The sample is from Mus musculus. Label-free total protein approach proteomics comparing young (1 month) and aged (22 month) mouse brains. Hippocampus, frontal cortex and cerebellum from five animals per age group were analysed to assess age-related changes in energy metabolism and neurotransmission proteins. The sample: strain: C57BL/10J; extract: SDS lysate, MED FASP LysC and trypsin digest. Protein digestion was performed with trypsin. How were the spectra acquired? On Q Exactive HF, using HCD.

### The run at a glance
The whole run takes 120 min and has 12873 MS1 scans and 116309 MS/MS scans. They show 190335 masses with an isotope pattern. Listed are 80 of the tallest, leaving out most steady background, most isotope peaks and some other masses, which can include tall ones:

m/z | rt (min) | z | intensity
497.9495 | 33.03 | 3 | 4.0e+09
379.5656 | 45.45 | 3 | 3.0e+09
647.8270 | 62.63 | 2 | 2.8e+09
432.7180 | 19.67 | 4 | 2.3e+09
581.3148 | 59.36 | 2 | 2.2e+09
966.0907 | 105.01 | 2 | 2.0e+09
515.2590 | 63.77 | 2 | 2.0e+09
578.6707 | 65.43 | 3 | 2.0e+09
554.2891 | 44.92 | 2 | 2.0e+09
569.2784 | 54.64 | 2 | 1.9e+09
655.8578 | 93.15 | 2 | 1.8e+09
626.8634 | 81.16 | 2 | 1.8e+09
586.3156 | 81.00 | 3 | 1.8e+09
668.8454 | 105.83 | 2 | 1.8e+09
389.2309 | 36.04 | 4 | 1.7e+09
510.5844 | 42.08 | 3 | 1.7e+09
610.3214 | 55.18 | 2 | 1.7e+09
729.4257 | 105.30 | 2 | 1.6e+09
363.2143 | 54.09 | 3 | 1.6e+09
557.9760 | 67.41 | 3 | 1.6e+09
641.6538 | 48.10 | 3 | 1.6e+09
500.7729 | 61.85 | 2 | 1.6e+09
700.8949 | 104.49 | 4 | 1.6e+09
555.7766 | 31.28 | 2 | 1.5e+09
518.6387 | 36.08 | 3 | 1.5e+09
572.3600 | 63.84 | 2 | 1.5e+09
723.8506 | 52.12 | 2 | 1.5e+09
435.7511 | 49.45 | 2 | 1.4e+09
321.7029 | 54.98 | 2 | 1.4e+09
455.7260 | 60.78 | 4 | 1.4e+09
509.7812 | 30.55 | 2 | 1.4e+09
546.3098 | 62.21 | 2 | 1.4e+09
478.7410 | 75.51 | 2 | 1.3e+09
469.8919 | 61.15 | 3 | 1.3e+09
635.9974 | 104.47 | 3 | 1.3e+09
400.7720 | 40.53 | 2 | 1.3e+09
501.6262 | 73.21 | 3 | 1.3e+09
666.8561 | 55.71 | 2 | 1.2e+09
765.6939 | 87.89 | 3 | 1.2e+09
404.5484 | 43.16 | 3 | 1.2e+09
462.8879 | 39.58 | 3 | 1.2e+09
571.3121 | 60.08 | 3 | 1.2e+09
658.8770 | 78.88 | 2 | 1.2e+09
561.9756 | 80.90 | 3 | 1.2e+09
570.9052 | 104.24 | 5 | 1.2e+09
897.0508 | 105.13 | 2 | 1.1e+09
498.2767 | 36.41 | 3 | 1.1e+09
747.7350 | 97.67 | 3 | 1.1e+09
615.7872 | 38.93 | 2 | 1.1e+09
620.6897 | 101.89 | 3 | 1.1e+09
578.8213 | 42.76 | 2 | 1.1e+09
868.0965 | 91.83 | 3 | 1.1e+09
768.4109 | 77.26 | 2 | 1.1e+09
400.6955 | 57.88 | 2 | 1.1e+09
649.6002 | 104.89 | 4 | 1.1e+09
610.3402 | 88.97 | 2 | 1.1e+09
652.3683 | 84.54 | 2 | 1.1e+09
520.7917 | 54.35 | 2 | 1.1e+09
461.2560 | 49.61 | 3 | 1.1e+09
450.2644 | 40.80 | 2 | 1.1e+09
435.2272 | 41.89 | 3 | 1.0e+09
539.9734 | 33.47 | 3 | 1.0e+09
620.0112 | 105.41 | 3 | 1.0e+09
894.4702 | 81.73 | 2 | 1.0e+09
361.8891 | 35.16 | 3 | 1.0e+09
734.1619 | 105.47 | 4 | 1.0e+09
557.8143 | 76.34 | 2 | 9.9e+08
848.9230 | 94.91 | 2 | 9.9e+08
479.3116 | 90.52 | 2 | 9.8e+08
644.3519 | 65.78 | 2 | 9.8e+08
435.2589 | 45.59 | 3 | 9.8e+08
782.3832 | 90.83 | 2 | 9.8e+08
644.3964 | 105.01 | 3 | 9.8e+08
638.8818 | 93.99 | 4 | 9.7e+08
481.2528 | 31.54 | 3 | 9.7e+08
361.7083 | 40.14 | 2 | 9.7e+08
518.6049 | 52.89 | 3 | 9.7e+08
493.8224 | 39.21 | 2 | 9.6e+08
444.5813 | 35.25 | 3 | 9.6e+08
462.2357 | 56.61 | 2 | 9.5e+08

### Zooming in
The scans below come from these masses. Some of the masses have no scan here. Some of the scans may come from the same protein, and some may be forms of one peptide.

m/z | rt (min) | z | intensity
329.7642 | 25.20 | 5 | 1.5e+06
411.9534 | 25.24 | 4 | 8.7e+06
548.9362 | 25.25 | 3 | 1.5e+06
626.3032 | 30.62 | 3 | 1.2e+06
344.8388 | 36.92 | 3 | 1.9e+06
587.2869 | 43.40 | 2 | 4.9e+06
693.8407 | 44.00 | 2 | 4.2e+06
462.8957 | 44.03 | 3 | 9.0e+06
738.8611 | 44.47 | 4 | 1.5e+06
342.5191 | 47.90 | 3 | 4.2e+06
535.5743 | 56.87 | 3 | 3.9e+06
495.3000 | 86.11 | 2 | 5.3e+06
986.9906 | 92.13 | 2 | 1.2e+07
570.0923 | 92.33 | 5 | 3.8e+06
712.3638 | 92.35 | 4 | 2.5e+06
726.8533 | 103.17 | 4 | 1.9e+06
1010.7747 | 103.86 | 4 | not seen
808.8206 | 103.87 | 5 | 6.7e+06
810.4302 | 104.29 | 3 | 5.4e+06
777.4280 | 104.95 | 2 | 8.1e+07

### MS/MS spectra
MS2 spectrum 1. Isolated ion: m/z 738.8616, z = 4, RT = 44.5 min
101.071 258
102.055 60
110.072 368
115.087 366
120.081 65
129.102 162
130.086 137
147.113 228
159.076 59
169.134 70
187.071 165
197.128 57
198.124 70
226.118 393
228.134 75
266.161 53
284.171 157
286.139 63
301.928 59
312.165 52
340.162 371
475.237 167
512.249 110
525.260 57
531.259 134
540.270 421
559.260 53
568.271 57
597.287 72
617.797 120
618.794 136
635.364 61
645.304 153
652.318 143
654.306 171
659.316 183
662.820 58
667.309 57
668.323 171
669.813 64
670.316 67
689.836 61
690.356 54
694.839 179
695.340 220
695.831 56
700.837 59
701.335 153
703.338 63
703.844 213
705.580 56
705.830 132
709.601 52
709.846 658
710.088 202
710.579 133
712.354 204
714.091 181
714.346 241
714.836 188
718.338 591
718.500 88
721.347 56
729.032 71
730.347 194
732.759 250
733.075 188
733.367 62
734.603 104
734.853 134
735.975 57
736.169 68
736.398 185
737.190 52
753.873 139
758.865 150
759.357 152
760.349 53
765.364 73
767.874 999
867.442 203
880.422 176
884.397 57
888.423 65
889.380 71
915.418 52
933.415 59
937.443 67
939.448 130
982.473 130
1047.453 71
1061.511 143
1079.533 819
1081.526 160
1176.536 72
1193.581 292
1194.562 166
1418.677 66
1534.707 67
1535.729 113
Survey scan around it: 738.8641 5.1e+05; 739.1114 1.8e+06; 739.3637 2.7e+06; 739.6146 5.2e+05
Sequence: VPGNFHVSTHSATAQPQNPDMTHTIHK
ID confidence: very strong
Labelled peaks:
767.874	b15(2+)
1079.533	y9
709.846	y12(2+)
540.270	y9(2+)
226.118	int. QP
340.162	int. PQN
110.072	H immonium
1193.581	y10
101.071	Q immonium
714.346	y26(4+)+i
147.113	y1
695.340	b14-NH3(2+)
703.844	b14(2+)
867.442	y7
736.398	y6
659.316	b13-H2O(2+)
714.091	y26(4+)
694.839	b14-H2O(2+)
880.422	b17(2+)
668.323	b13(2+)
129.102	y1-H2O
284.171	y2
701.335	y12-NH3(2+)
759.357	b15-NH3(2+)
758.865	b15-H2O(2+)
1061.511	y9-H2O
652.318	b6
130.086	y1-NH3
734.853	precursor-NH3(4+)+i
531.259	y9-H2O(2+)
982.473	y8
617.797	b12(2+)
512.249	b15(3+)
734.603	precursor-NH3(4+)
765.364	y13-NH3(2+)
597.287	y10(2+)
1176.536	y10-NH3
169.134	a2
198.124	int. QP-CO
937.443	b18(2+)
1418.677	y12
120.081	F immonium
733.367	b7-H2O
635.364	y5
700.837	y12-H2O(2+)
159.076	int. SA
197.128	b2
266.161	y2-H2O

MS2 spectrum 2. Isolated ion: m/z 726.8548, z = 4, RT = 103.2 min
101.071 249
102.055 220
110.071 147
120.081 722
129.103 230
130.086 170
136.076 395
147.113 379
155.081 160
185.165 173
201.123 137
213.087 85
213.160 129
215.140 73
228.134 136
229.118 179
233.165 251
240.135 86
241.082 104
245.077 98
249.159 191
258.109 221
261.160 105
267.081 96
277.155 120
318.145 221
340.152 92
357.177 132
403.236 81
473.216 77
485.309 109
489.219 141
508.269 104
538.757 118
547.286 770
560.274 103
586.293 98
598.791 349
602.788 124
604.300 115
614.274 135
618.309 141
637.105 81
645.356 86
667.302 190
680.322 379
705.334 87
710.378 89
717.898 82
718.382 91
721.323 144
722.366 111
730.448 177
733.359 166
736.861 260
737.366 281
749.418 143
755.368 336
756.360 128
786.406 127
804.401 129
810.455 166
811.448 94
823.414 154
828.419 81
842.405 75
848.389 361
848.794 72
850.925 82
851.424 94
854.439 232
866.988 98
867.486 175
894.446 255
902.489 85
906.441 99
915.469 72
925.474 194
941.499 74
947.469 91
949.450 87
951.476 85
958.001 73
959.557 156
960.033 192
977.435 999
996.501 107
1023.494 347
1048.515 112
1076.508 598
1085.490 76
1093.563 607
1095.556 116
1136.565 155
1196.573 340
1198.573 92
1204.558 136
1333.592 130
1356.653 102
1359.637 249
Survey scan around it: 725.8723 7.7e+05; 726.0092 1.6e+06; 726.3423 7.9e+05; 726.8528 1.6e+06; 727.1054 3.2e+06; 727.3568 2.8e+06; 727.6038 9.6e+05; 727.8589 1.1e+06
Sequence: NSDRLFDEVQEVIYCPAAVHNDLEK
ID confidence: very strong
Labelled peaks:
977.435	b8
547.286	y10(2+)
120.081	F immonium
1093.563	y10
1076.508	b9
136.076	Y immonium
147.113	y1
680.322	y12(2+)
848.389	b7
598.791	y11(2+)
1196.573	y11
755.368	y6
737.366	y6-H2O
736.861	y13(2+)
233.165	int. LF-CO
101.071	Q immonium
1359.637	y12
854.439	y7
129.103	y1-H2O
258.109	int. QE
102.055	E immonium
925.474	y8
249.159	int. IY-CO
667.302	b11(2+)
229.118	int. EV
185.165	int. VI-CO
130.086	y1-NH3
733.359	b6
110.071	H immonium
489.219	b8(2+)
618.309	y5
201.123	int. EV-CO
1204.558	b10
228.134	int. VQ
357.177	int. EVQ
1333.592	b11
213.160	int. VI
786.406	y14(2+)
602.788	b10(2+)
277.155	int. IY
538.757	b9(2+)
996.501	y9
261.160	int. LF
906.441	y16-NH3(2+)
586.293	b5
245.077	int. DE
267.081	int. YC
851.424	y15(2+)+i
240.135	int. PAA
850.925	y15(2+)
473.216	b4
842.405	y15-NH3(2+)

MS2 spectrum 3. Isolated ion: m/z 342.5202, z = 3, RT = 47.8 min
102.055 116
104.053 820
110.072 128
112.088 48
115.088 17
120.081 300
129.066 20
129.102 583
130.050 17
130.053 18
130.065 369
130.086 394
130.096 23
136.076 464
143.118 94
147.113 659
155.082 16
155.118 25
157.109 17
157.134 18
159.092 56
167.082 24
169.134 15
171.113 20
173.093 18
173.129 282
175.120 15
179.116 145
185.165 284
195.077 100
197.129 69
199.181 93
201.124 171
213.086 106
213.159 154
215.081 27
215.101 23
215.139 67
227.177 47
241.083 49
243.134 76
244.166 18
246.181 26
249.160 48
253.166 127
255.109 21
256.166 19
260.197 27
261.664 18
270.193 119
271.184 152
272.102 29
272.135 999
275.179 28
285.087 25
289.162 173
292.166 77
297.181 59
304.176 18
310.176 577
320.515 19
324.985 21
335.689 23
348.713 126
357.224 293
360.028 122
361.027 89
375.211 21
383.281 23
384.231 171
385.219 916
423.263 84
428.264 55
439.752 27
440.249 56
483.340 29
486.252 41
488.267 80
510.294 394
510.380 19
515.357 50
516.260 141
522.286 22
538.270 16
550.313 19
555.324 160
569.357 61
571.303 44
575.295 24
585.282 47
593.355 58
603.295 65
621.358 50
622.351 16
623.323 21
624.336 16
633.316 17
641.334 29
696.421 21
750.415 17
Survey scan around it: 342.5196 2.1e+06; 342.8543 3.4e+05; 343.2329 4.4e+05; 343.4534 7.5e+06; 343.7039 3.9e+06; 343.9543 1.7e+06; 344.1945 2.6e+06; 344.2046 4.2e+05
Sequence: RDIMSIYK
ID confidence: very strong
Labelled peaks:
272.135	b2
385.219	b3
104.053	M immonium
147.113	y1
129.102	y1-H2O
310.176	y2
136.076	Y immonium
510.294	y4
130.086	y1-NH3
357.224	a3
173.129	int. SI-CO
201.124	int. SI
516.260	b4
423.263	y3
488.267	a4
292.166	y2-H2O
603.295	b5
112.088	R-NH3 immonium
585.282	b5-H2O
641.334	y5
575.295	a5
623.323	y5-H2O
255.109	b2-NH3

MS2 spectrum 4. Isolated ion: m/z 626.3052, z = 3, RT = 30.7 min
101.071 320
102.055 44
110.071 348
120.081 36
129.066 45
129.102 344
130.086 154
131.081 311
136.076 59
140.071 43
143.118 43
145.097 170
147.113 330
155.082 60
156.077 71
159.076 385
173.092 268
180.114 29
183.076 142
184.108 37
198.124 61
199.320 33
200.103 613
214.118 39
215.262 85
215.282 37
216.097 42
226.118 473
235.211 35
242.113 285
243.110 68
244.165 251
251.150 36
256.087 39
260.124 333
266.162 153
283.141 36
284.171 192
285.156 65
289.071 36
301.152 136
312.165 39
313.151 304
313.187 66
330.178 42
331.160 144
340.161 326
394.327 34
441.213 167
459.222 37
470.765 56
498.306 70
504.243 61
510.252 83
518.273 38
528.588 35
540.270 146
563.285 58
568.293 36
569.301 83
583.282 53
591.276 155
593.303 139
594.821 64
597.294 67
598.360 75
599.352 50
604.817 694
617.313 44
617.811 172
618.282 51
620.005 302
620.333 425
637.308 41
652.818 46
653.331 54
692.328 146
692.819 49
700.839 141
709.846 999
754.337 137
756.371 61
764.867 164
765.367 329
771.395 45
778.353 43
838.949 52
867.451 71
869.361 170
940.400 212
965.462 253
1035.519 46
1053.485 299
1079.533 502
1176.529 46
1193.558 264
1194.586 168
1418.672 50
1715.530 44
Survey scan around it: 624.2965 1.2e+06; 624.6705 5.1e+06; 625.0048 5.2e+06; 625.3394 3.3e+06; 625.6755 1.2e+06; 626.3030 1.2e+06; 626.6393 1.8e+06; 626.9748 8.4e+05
Compared with scan 1, this peptide measures about 1075.52 Da lighter. The peaks in common include scan 1's y2, y7, y9, y9(2+), y10, y10(2+), y12 and y12(2+).
Sequence: SATAQPQNPDMTHTIHK
ID confidence: very strong
Labelled peaks:
709.846	y12(2+)
200.103	int. AQ
1079.533	y9
226.118	int. QP
159.076	b2
110.071	H immonium
129.102	y1-H2O
260.124	b3
147.113	y1
765.367	y13-NH3(2+)
340.161	int. PQN
101.071	Q immonium
131.081	a2
313.151	b4-H2O
242.113	b3-H2O
173.092	int. AT
1193.558	y10
965.462	y8-NH3
284.171	y2
145.097	int. AT-CO
441.213	b5-H2O
764.867	y13-H2O(2+)
130.086	y1-NH3
266.162	y2-H2O
540.270	y9(2+)
331.160	b4
700.839	y12-H2O(2+)
301.152	int. TAQ
867.451	y7
498.306	y4
243.110	int. QN
597.294	y10(2+)
198.124	int. QP-CO
155.082	int. AT-H2O
1418.672	y12
1176.529	y10-NH3
652.818	y11-NH3(2+)
459.222	b5
283.141	int. TAQ-H2O
251.150	int. IH

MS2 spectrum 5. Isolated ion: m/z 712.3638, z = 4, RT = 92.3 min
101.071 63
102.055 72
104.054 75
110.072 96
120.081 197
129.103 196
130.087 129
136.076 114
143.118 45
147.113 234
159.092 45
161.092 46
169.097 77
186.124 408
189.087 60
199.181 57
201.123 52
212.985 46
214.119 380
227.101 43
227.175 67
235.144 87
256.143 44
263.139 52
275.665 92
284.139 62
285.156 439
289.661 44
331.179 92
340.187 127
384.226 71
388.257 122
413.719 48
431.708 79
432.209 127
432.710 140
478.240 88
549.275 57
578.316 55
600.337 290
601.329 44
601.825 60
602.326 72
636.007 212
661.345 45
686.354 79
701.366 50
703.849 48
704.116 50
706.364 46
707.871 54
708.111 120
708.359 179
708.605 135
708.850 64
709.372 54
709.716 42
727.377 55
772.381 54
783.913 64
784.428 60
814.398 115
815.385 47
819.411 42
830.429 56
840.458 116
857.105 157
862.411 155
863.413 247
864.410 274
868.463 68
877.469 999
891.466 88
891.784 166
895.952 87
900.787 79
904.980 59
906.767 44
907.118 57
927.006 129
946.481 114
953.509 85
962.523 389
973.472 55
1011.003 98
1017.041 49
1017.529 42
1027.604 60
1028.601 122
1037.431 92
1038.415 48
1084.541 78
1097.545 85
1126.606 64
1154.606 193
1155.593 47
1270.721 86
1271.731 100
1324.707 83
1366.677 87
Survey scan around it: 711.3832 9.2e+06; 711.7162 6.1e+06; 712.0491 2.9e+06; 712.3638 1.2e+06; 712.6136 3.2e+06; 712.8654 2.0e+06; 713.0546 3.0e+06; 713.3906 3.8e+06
Sequence: HRGNITFETMMEILRDRPSGINMK
ID confidence: strong
Labelled peaks:
147.113	y1
120.081	F immonium
129.103	y1-H2O
708.359	precursor-NH3(4+)+i
857.105	b22(3+)
708.605	precursor-NH3(4+)+2i
130.087	y1-NH3
340.187	b6(2+)
708.111	precursor-NH3(4+)
946.481	y16(2+)
1011.003	y17(2+)
110.072	H immonium
331.179	b6-H2O(2+)
478.240	b8(2+)
895.952	y15(2+)
900.787	b23(3+)
1084.541	y18(2+)
104.054	M immonium
102.055	E immonium
708.850	precursor-NH3(4+)+3i
830.429	y14(2+)
578.316	b5
707.871	precursor-H2O(4+)
413.719	b7(2+)
1155.593	y10-H2O
661.345	b6-H2O
289.661	b5(2+)
1017.529	y9

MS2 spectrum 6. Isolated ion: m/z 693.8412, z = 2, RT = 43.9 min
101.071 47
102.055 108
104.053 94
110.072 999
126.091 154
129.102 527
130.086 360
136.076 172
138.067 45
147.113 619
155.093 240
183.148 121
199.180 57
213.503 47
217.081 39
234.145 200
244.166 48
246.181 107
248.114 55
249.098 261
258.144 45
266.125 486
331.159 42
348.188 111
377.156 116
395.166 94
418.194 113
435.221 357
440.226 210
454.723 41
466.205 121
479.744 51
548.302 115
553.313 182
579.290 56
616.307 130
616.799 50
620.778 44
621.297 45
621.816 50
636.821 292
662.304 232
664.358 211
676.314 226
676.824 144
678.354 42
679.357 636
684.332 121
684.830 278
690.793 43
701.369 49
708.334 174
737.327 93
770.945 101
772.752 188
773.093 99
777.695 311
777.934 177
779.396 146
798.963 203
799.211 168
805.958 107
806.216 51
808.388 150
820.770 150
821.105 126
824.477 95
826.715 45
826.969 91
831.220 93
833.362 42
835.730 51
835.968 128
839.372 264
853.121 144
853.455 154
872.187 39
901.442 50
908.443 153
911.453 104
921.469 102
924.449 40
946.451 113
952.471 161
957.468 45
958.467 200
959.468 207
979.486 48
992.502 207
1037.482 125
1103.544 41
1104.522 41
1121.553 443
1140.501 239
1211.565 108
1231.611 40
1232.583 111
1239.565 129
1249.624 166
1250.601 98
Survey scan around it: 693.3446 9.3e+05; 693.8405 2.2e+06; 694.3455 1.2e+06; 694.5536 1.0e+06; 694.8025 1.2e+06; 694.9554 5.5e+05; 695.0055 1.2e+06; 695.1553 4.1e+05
Sequence: HQEALEMISNSK
ID confidence: very strong
Labelled peaks:
110.072	H immonium
679.357	y6
147.113	y1
129.102	y1-H2O
266.125	b2
1121.553	y10
130.086	y1-NH3
435.221	y4
684.830	precursor-H2O(2+)
839.372	b7
249.098	b2-NH3
992.502	y9
234.145	y2
708.334	b6
1249.624	y11
952.471	b8
808.388	y7
616.307	y11-H2O(2+)
466.205	b4
377.156	b3-H2O
548.302	y5
418.194	y4-NH3
1232.583	y11-NH3
348.188	y3
102.055	E immonium
921.469	y8
395.166	b3
104.053	M immonium
579.290	b5
248.114	b2-H2O
616.799	y11-NH3(2+)
101.071	Q immonium
620.778	b11(2+)
331.159	y3-NH3
1103.544	y10-H2O
1104.522	y10-NH3
1231.611	y11-H2O

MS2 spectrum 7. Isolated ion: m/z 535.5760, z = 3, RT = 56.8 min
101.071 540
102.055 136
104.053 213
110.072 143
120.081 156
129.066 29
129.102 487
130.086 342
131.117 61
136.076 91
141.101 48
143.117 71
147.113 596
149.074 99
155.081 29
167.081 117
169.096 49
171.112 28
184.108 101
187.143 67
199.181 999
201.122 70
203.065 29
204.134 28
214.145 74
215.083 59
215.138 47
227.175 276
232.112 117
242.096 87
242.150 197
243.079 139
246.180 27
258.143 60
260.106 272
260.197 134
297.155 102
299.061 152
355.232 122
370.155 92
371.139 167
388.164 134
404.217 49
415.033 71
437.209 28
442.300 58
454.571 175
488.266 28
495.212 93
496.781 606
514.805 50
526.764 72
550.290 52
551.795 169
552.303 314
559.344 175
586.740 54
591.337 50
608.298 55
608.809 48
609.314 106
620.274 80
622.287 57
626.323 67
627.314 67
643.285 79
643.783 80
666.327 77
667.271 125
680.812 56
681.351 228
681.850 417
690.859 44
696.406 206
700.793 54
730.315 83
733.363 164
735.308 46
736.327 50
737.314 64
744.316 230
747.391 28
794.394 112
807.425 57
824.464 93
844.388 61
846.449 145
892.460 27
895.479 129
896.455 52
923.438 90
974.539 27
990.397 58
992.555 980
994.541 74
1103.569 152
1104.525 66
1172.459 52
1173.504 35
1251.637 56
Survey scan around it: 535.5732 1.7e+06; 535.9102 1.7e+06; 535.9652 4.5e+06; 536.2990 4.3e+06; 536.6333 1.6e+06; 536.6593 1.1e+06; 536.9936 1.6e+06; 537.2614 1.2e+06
Sequence: not identified
Several fragments fit a peptide of similar m/z: LLQMQPAQHGEIIK (3+, m/z 535.97): y1 147.113, b2 227.175, y2 260.197, b3 355.232, y5 559.344, y6 696.406, y7 824.464, y9 992.555

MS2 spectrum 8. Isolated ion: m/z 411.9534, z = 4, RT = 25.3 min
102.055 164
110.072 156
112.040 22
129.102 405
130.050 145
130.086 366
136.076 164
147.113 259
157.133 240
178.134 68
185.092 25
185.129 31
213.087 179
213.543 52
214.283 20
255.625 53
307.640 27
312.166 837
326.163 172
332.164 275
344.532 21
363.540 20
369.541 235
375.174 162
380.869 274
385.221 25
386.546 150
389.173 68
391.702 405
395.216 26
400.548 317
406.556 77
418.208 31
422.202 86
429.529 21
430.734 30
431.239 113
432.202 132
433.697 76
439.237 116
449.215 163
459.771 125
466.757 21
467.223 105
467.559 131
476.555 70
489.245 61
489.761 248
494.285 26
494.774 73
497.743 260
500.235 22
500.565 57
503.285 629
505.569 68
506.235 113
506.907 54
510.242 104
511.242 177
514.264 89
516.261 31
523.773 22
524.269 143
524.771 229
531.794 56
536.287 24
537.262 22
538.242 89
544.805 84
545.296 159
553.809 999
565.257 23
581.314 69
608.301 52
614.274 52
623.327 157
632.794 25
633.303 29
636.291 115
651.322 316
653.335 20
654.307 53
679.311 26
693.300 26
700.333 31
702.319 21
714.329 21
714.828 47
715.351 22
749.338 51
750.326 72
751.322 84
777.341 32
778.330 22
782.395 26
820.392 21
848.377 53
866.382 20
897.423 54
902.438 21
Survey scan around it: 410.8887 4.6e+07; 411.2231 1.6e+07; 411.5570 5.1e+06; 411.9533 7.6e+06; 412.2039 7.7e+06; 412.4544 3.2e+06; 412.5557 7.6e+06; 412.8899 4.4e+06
Sequence: IDREHPDMRNYAK
ID confidence: very strong
Labelled peaks:
129.102	y1-H2O
391.702	y6(2+)
130.086	y1-NH3
651.322	b5
332.164	y8(3+)
497.743	y8(2+)
147.113	y1
511.242	y12(3+)
326.163	b5(2+)
102.055	E immonium
136.076	Y immonium
449.215	y7(2+)
623.327	a5
110.072	H immonium
432.202	b7(2+)
514.264	b4
422.202	b10(3+)
476.555	b11(3+)
897.423	y7
614.274	int. PDMRN
777.341	int. PDMRNY
700.333	y11-NH3(2+)
633.303	b5-H2O
782.395	y6
632.794	b10(2+)
385.221	b3
565.257	int. MRNY
500.235	b12(3+)
714.329	b11(2+)

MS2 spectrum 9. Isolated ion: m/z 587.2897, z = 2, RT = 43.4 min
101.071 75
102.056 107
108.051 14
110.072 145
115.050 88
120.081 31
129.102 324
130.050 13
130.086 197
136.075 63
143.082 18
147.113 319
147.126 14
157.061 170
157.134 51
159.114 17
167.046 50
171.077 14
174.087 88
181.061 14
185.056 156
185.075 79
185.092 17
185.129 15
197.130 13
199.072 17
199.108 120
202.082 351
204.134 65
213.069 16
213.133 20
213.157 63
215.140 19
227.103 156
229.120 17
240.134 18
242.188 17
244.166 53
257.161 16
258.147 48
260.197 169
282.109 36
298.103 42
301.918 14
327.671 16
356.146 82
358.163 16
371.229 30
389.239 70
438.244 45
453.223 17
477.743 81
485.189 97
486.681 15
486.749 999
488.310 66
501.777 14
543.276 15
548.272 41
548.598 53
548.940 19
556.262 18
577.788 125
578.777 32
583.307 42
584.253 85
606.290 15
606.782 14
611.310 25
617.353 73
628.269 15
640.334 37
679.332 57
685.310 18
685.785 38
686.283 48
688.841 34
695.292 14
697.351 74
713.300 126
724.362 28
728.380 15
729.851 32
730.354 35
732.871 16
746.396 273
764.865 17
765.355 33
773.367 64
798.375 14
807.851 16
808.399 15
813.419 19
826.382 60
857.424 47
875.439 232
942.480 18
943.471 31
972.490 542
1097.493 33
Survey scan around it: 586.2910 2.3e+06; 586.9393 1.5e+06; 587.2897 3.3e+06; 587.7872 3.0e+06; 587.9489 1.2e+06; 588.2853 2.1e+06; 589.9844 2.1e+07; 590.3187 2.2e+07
Sequence: SNPEEEVELK
ID confidence: strong
Labelled peaks:
486.749	y8(2+)
972.490	y8
202.082	b2
129.102	y1-H2O
147.113	y1
746.396	y6
875.439	y7
130.086	y1-NH3
260.197	y2
185.056	b2-NH3
227.103	int. PE
713.300	int. PEEEVE
199.108	int. PE-CO
102.056	E immonium
485.189	int. PEEE
174.087	a2
584.253	int. PEEEV
356.146	int. PEE
477.743	y8-H2O(2+)
617.353	y5
389.239	y3
488.310	y4
857.424	y7-H2O
282.109	b3-NH3
578.777	precursor-NH3(2+)
371.229	y3-H2O
242.188	y2-H2O
229.120	int. EV
358.163	int. EEV
728.380	y6-H2O

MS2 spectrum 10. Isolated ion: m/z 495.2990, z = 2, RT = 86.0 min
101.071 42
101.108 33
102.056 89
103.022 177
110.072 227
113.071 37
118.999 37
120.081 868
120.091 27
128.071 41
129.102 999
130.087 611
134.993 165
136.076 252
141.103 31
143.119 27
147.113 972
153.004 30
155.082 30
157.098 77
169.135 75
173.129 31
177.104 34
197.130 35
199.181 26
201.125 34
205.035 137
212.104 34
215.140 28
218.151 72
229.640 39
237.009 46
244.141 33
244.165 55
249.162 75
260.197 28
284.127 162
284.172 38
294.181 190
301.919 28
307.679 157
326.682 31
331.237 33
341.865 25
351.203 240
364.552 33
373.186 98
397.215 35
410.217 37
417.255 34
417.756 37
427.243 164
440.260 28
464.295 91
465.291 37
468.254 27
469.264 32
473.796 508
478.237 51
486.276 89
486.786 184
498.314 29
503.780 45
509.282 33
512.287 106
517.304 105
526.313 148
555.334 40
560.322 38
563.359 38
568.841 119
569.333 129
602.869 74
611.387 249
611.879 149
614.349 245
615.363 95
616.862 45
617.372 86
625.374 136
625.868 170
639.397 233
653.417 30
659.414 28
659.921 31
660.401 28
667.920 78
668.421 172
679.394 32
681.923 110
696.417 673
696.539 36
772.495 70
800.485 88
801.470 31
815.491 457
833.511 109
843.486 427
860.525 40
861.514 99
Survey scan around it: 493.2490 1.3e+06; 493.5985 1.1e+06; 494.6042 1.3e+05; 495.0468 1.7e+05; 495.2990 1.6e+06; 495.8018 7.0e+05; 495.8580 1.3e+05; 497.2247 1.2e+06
Sequence: VGNRVIGFK
ID confidence: moderate
Labelled peaks:
129.102	a2
147.113	y1
120.081	F immonium
696.417	b7
130.087	y1-NH3
815.491	a8
843.486	b8
351.203	y3
639.397	b6
294.181	y2
486.786	precursor-NH3(2+)
668.421	a7
427.243	b4
526.313	b5
833.511	y7
464.295	y4
157.098	b2
563.359	y5
410.217	b4-NH3
417.255	y7(2+)
101.108	K immonium
509.282	b5-NH3
679.394	b7-NH3
498.314	a5

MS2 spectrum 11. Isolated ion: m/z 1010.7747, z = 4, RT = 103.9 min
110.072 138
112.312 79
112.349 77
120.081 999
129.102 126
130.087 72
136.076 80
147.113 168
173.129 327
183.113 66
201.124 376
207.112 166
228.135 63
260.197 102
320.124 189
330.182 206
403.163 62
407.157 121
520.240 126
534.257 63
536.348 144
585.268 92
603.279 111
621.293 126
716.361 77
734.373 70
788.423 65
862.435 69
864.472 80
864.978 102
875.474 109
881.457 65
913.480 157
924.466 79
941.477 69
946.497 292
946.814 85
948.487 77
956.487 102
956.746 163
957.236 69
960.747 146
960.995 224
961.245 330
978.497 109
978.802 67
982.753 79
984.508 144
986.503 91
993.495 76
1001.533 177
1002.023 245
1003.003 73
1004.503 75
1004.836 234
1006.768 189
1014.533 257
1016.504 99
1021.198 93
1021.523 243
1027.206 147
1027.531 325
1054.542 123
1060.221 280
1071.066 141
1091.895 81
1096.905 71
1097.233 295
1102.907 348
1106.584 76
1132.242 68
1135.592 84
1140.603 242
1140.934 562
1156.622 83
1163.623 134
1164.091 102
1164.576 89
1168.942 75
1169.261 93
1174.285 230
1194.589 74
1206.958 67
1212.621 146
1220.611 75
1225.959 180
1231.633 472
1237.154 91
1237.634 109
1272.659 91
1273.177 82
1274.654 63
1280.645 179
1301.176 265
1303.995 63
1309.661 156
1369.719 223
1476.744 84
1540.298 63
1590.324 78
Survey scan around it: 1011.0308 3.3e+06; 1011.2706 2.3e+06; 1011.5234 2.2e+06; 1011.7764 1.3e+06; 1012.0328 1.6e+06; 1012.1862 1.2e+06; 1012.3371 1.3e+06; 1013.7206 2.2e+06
Sequence: LSFGDTLQVQNVHGAFNALGGADRLTSNPLASHDYILK
ID confidence: very strong
Labelled peaks:
120.081	F immonium
1140.934	y32(3+)+i
1231.633	y35(3+)
201.124	b2
1102.907	y31(3+)
961.245	y36(4+)+2i
173.129	a2
1027.531	y29(3+)+i
946.497	y8
1060.221	y30(3+)
1301.176	y25(2+)
1014.533	y19(2+)
1140.603	y32(3+)
1174.285	y33(3+)
960.995	y36(4+)+i
1369.719	y26(2+)
330.182	b3-H2O
320.124	int. FGD
1280.645	y36(3+)
147.113	y1
913.480	y26(3+)
1309.661	y37(3+)
1027.206	y29(3+)
960.747	y36(4+)
1212.621	y34(3+)
536.348	y4
984.508	y28(3+)
1071.066	y20(2+)
110.072	H immonium
1163.623	y22(2+)
129.102	y1-H2O
520.240	b5
621.293	b6
407.157	int. SFGD
603.279	b6-H2O
875.474	y7
260.197	y2
864.978	y15(2+)+i
1237.154	y23(2+)
1272.659	y24(2+)
1156.622	y10
136.076	Y immonium
864.472	y15(2+)
716.361	b7-H2O
948.487	y17-H2O(2+)
1106.584	y21(2+)
130.087	y1-NH3
734.373	b7
862.435	b8
941.477	b18-H2O(2+)
183.113	b2-H2O
788.423	y6
1540.298	y29(2+)
228.135	int. QV

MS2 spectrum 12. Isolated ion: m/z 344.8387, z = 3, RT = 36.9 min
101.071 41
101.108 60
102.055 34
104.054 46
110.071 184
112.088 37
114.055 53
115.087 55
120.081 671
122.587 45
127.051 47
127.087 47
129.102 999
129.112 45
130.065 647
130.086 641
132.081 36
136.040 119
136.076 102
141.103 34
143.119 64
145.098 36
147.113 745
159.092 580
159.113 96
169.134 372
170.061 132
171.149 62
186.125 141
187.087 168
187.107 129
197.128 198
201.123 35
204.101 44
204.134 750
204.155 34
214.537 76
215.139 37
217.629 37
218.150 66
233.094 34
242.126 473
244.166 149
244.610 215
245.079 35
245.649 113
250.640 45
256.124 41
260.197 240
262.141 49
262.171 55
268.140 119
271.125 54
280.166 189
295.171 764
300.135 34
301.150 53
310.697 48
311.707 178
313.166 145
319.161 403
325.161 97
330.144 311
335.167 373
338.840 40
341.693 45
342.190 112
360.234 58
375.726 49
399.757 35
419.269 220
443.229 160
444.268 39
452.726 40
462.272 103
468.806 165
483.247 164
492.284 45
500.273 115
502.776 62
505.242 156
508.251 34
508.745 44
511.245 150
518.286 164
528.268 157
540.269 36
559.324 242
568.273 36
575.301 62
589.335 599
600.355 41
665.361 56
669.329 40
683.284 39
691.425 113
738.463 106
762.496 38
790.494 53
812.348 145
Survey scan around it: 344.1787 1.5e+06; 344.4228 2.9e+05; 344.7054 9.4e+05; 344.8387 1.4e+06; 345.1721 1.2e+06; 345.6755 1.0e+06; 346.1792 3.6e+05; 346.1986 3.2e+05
Sequence: QRGWWDGK
ID confidence: very strong
Labelled peaks:
129.102	y1-H2O
204.134	y2
147.113	y1
130.086	y1-NH3
159.092	W immonium
319.161	y3
244.610	y4-NH3(2+)
528.268	b4
505.242	y4
511.245	b4-NH3
812.348	b6-NH3
186.125	y2-H2O
187.107	y2-NH3
268.140	b2-NH3
500.273	a4
342.190	b3
325.161	b3-NH3
101.108	K immonium
301.150	y3-H2O
129.112	R immonium
256.124	b4-NH3(2+)
101.071	a1
452.726	y7(2+)
338.840	precursor-H2O(3+)
112.088	R-NH3 immonium

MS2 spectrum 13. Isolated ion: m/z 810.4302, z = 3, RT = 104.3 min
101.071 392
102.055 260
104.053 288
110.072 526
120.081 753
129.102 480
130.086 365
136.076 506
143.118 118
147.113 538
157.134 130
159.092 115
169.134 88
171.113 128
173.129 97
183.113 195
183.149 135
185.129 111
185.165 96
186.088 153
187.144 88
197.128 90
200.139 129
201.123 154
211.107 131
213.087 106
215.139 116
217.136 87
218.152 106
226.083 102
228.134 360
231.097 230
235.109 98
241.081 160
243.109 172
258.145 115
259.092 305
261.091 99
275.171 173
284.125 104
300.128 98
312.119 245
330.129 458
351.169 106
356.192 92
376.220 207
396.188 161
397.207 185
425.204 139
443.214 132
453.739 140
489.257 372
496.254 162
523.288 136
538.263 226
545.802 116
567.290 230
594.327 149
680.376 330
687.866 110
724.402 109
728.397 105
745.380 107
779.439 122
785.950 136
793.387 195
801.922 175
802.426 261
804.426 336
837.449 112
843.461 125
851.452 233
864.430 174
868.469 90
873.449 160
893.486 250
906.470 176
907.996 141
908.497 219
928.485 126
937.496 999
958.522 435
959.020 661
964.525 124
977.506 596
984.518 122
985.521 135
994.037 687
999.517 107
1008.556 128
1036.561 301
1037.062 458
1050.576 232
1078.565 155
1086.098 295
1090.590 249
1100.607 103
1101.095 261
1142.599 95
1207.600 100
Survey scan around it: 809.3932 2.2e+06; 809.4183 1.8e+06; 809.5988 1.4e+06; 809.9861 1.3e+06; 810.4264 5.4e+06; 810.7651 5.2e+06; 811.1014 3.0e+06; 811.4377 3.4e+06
Sequence: EEALLGMDLVRLGLERADTAEK
ID confidence: strong
Labelled peaks:
937.496	y17(2+)
994.037	y18(2+)
147.113	y1
129.102	y1-H2O
330.129	b3
130.086	y1-NH3
804.426	precursor-H2O(3+)
259.092	b2
1086.098	y20(2+)
104.053	M immonium
102.055	a1
312.119	b3-H2O
1050.576	y19(2+)
231.097	a2
241.081	b2-H2O
425.204	b4-H2O
785.950	y14(2+)
985.521	y18-NH3(2+)
443.214	b4
928.485	y17-H2O(2+)
843.461	y15(2+)
258.145	y2-H2O
724.402	y20(3+)

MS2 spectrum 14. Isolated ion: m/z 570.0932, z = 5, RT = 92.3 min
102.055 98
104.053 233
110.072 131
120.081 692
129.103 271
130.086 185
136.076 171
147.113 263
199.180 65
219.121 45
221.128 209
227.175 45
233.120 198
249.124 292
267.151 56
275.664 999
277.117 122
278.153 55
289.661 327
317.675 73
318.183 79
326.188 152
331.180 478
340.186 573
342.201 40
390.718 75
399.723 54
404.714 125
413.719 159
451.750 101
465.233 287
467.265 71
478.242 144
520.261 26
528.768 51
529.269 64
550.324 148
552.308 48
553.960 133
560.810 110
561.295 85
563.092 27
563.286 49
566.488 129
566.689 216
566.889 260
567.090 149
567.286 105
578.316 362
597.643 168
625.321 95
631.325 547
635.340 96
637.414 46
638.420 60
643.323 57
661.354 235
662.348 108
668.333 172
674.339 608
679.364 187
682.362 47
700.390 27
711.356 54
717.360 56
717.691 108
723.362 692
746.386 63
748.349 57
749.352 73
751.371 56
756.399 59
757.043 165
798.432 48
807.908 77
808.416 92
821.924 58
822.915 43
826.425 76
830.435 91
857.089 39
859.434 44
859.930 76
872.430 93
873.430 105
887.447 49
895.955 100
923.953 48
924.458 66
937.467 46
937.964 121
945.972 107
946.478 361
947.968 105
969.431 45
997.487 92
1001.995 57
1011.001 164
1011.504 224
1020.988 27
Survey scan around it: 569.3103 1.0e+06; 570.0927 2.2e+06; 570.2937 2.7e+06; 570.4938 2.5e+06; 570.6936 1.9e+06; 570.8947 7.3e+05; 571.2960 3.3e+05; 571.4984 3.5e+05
The same neutral mass as scan 5, at another charge and at about the same time. Recurring here: scan 5's b7(2+), b8(2+), b22(3+), y1, y14(2+), y15(2+), y16(2+) and y17(2+).
Sequence: HRGNITFETMMEILRDRPSGINMK
ID confidence: very strong
Labelled peaks:
723.362	y18(3+)
120.081	F immonium
674.339	y17(3+)
340.186	b6(2+)
631.325	y16(3+)
331.180	b6-H2O(2+)
578.316	b5
946.478	y16(2+)
289.661	b5(2+)
249.124	int. TF
465.233	b4
129.103	y1-H2O
147.113	y1
566.889	precursor-NH3(5+)+i
661.354	b6-H2O
104.053	M immonium
1011.504	y17(2+)+i
566.689	precursor-NH3(5+)
221.128	int. TF-CO
233.120	b4(2+)
679.364	b6
130.086	y1-NH3
597.643	y15(3+)
757.043	y19(3+)
1011.001	y17(2+)
413.719	b7(2+)
567.090	precursor-NH3(5+)+2i
550.324	a5
478.242	b8(2+)
553.960	y14(3+)
110.072	H immonium
566.488	precursor-H2O(5+)
404.714	b7-H2O(2+)
277.117	int. FE
937.964	y16-NH3(2+)
567.286	precursor-NH3(5+)+3i
451.750	y8(2+)
895.955	y15(2+)
102.055	E immonium
635.340	y11-NH3(2+)
808.416	b7-H2O
830.435	y14(2+)
561.295	b5-NH3
826.425	b7
467.265	y12(3+)
199.180	int. IL-CO
529.269	b9(2+)+i
746.386	y7
756.399	y13-NH3(2+)
821.924	y14-NH3(2+)
1001.995	y17-H2O(2+)
278.153	y2
528.768	b9(2+)
887.447	y15-NH3(2+)
798.432	a7
937.467	b8-H2O
227.175	int. IL
857.089	b22(3+)
700.390	y12(2+)

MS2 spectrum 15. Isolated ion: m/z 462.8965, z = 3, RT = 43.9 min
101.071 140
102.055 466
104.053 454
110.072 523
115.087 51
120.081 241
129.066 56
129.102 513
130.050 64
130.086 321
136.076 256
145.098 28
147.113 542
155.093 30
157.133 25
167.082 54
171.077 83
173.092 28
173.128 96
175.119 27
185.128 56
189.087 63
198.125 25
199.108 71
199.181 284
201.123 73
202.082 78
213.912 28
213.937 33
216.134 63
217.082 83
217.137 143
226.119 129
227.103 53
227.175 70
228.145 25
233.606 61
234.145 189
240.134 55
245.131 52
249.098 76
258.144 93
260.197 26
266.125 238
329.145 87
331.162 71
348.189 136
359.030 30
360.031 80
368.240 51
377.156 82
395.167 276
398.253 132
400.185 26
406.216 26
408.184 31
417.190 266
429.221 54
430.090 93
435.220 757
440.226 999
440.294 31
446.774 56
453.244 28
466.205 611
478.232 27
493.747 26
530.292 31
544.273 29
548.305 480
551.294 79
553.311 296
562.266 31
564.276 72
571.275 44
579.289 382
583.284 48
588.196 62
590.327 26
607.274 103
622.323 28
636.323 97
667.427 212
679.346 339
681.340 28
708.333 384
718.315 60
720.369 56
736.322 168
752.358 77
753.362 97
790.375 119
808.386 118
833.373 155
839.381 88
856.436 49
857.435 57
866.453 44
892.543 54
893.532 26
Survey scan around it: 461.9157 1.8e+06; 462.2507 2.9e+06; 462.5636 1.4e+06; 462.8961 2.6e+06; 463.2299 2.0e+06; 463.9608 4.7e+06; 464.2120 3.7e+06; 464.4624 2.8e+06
The same neutral mass as scan 6, in a different charge state and at about the same time. The peaks in common include that scan's b6, y1, y2, y3, y4, y5, y6 and y7.
Sequence: HQEALEMISNSK
ID confidence: very strong
Labelled peaks:
435.220	y4
466.205	b4
147.113	y1
110.072	H immonium
129.102	y1-H2O
548.305	y5
102.055	E immonium
104.053	M immonium
708.333	b6
579.289	b5
679.346	y6
130.086	y1-NH3
395.167	b3
266.125	b2
234.145	y2
217.137	int. MI-CO
101.071	Q immonium
348.189	y3
790.375	y7-H2O
808.386	y7
173.128	int. IS-CO
329.145	int. QEA
377.156	b3-H2O
551.294	a5
202.082	int. SN
249.098	b2-NH3
201.123	int. IS
331.162	y3-NH3
216.134	y2-H2O
233.606	b4(2+)
185.128	int. AL
245.131	int. MI
562.266	b5-NH3
530.292	y5-H2O
157.133	int. AL-CO

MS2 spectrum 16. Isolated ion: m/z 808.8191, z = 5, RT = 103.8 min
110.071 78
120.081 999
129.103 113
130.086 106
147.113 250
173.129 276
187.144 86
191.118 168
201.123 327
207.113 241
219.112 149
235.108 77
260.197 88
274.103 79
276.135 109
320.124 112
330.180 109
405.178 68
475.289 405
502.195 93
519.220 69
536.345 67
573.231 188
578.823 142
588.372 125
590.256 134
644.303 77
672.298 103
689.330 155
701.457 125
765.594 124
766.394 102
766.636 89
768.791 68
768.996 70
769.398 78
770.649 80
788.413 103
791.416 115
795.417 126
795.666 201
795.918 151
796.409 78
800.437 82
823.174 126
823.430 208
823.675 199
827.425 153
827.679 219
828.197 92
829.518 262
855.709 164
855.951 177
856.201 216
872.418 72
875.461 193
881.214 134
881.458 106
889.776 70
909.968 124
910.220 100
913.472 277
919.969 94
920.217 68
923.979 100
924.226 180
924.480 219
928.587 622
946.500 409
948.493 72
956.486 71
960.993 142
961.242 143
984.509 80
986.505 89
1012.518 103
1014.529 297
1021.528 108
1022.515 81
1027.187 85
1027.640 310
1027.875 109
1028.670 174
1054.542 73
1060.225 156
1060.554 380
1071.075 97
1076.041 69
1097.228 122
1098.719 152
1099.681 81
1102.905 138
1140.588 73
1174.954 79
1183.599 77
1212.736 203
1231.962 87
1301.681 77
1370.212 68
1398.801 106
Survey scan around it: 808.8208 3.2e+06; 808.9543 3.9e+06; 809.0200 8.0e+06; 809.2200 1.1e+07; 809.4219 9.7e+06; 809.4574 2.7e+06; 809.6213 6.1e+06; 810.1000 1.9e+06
The same neutral mass as scan 11, in a different charge state and at about the same time. Recurring here: scan 11's y8, y19(2+), y20(2+), y26(3+), y28(3+), y29(3+), y30(3+) and y31(3+).
Sequence: LSFGDTLQVQNVHGAFNALGGADRLTSNPLASHDYILK
ID confidence: strong
Labelled peaks:
120.081	F immonium
946.500	y8
1060.554	y30(3+)+i
201.123	b2
1014.529	y19(2+)
913.472	y26(3+)
173.129	a2
147.113	y1
875.461	y7
1060.225	y30(3+)
578.823	y10(2+)
1102.905	y31(3+)
129.103	y1-H2O
320.124	int. FGD
330.180	b3-H2O
130.086	y1-NH3
1071.075	y20(2+)
260.197	y2
187.144	y3(2+)
1027.187	y29(3+)
984.509	y28(3+)
274.103	int. GDT
110.071	H immonium
768.996	y36(5+)+i
768.791	y36(5+)
536.345	y4
Likely also present: AFGENAVVQLISLQK (2+, m/z 808.95): b2 219.112, b3 276.135, b4 405.178, y4 475.289, b5 519.220, y5 588.372, b6 590.256, b7 689.330, y6 701.457, y7 829.518, y8 928.587, y11 1212.736, y13 1398.801

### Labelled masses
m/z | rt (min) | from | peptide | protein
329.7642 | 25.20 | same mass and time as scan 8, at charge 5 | IDREHPDMRNYAK | Scrn3
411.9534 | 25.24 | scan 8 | IDREHPDMRNYAK | Scrn3
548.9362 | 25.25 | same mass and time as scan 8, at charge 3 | IDREHPDMRNYAK | Scrn3
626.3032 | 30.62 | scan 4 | SATAQPQNPDMTHTIHK | Ergic1
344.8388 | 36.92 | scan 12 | QRGWWDGK | Scrn3
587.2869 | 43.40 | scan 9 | SNPEEEVELK | Bag1
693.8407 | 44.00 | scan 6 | HQEALEMISNSK | Scrn3
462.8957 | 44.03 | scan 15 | HQEALEMISNSK | Scrn3
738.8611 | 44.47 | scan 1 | VPGNFHVSTHSATAQPQNPDMTHTIHK | Ergic1
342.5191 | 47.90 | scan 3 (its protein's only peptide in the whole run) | RDIMSIYK | Ube2z (rests on one peptide)
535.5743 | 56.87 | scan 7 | not assigned | -
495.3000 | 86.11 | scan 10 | VGNRVIGFK (uncertain) | -
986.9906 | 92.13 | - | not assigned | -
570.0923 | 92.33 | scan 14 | HRGNITFETMMEILRDRPSGINMK | Scrn3
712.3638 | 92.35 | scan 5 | HRGNITFETMMEILRDRPSGINMK | Scrn3
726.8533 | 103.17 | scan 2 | NSDRLFDEVQEVIYCPAAVHNDLEK | Scrn3
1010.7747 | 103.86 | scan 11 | LSFGDTLQVQNVHGAFNALGGADRLTSNPLASHDYILK | Ergic1
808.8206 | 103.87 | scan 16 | LSFGDTLQVQNVHGAFNALGGADRLTSNPLASHDYILK | Ergic1
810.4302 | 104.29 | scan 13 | EEALLGMDLVRLGLERADTAEK | Scrn3
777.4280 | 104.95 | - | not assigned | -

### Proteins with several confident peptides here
- Scans 1, 4, 11 and 16: 3 peptides of Endoplasmic reticulum-Golgi intermediate compartment protein 1 (Ergic1, Q9DC16). These scans cover residues 126-190 of its 290 residues.
- Scans 2, 5, 6, 8, 12, 13, 14 and 15: 6 peptides of Secernin-3 (Scrn3, Q3TMH2). These scans cover residues 26-50, 104-125, 194-214, 248-271 and 351-362 of its 418 residues.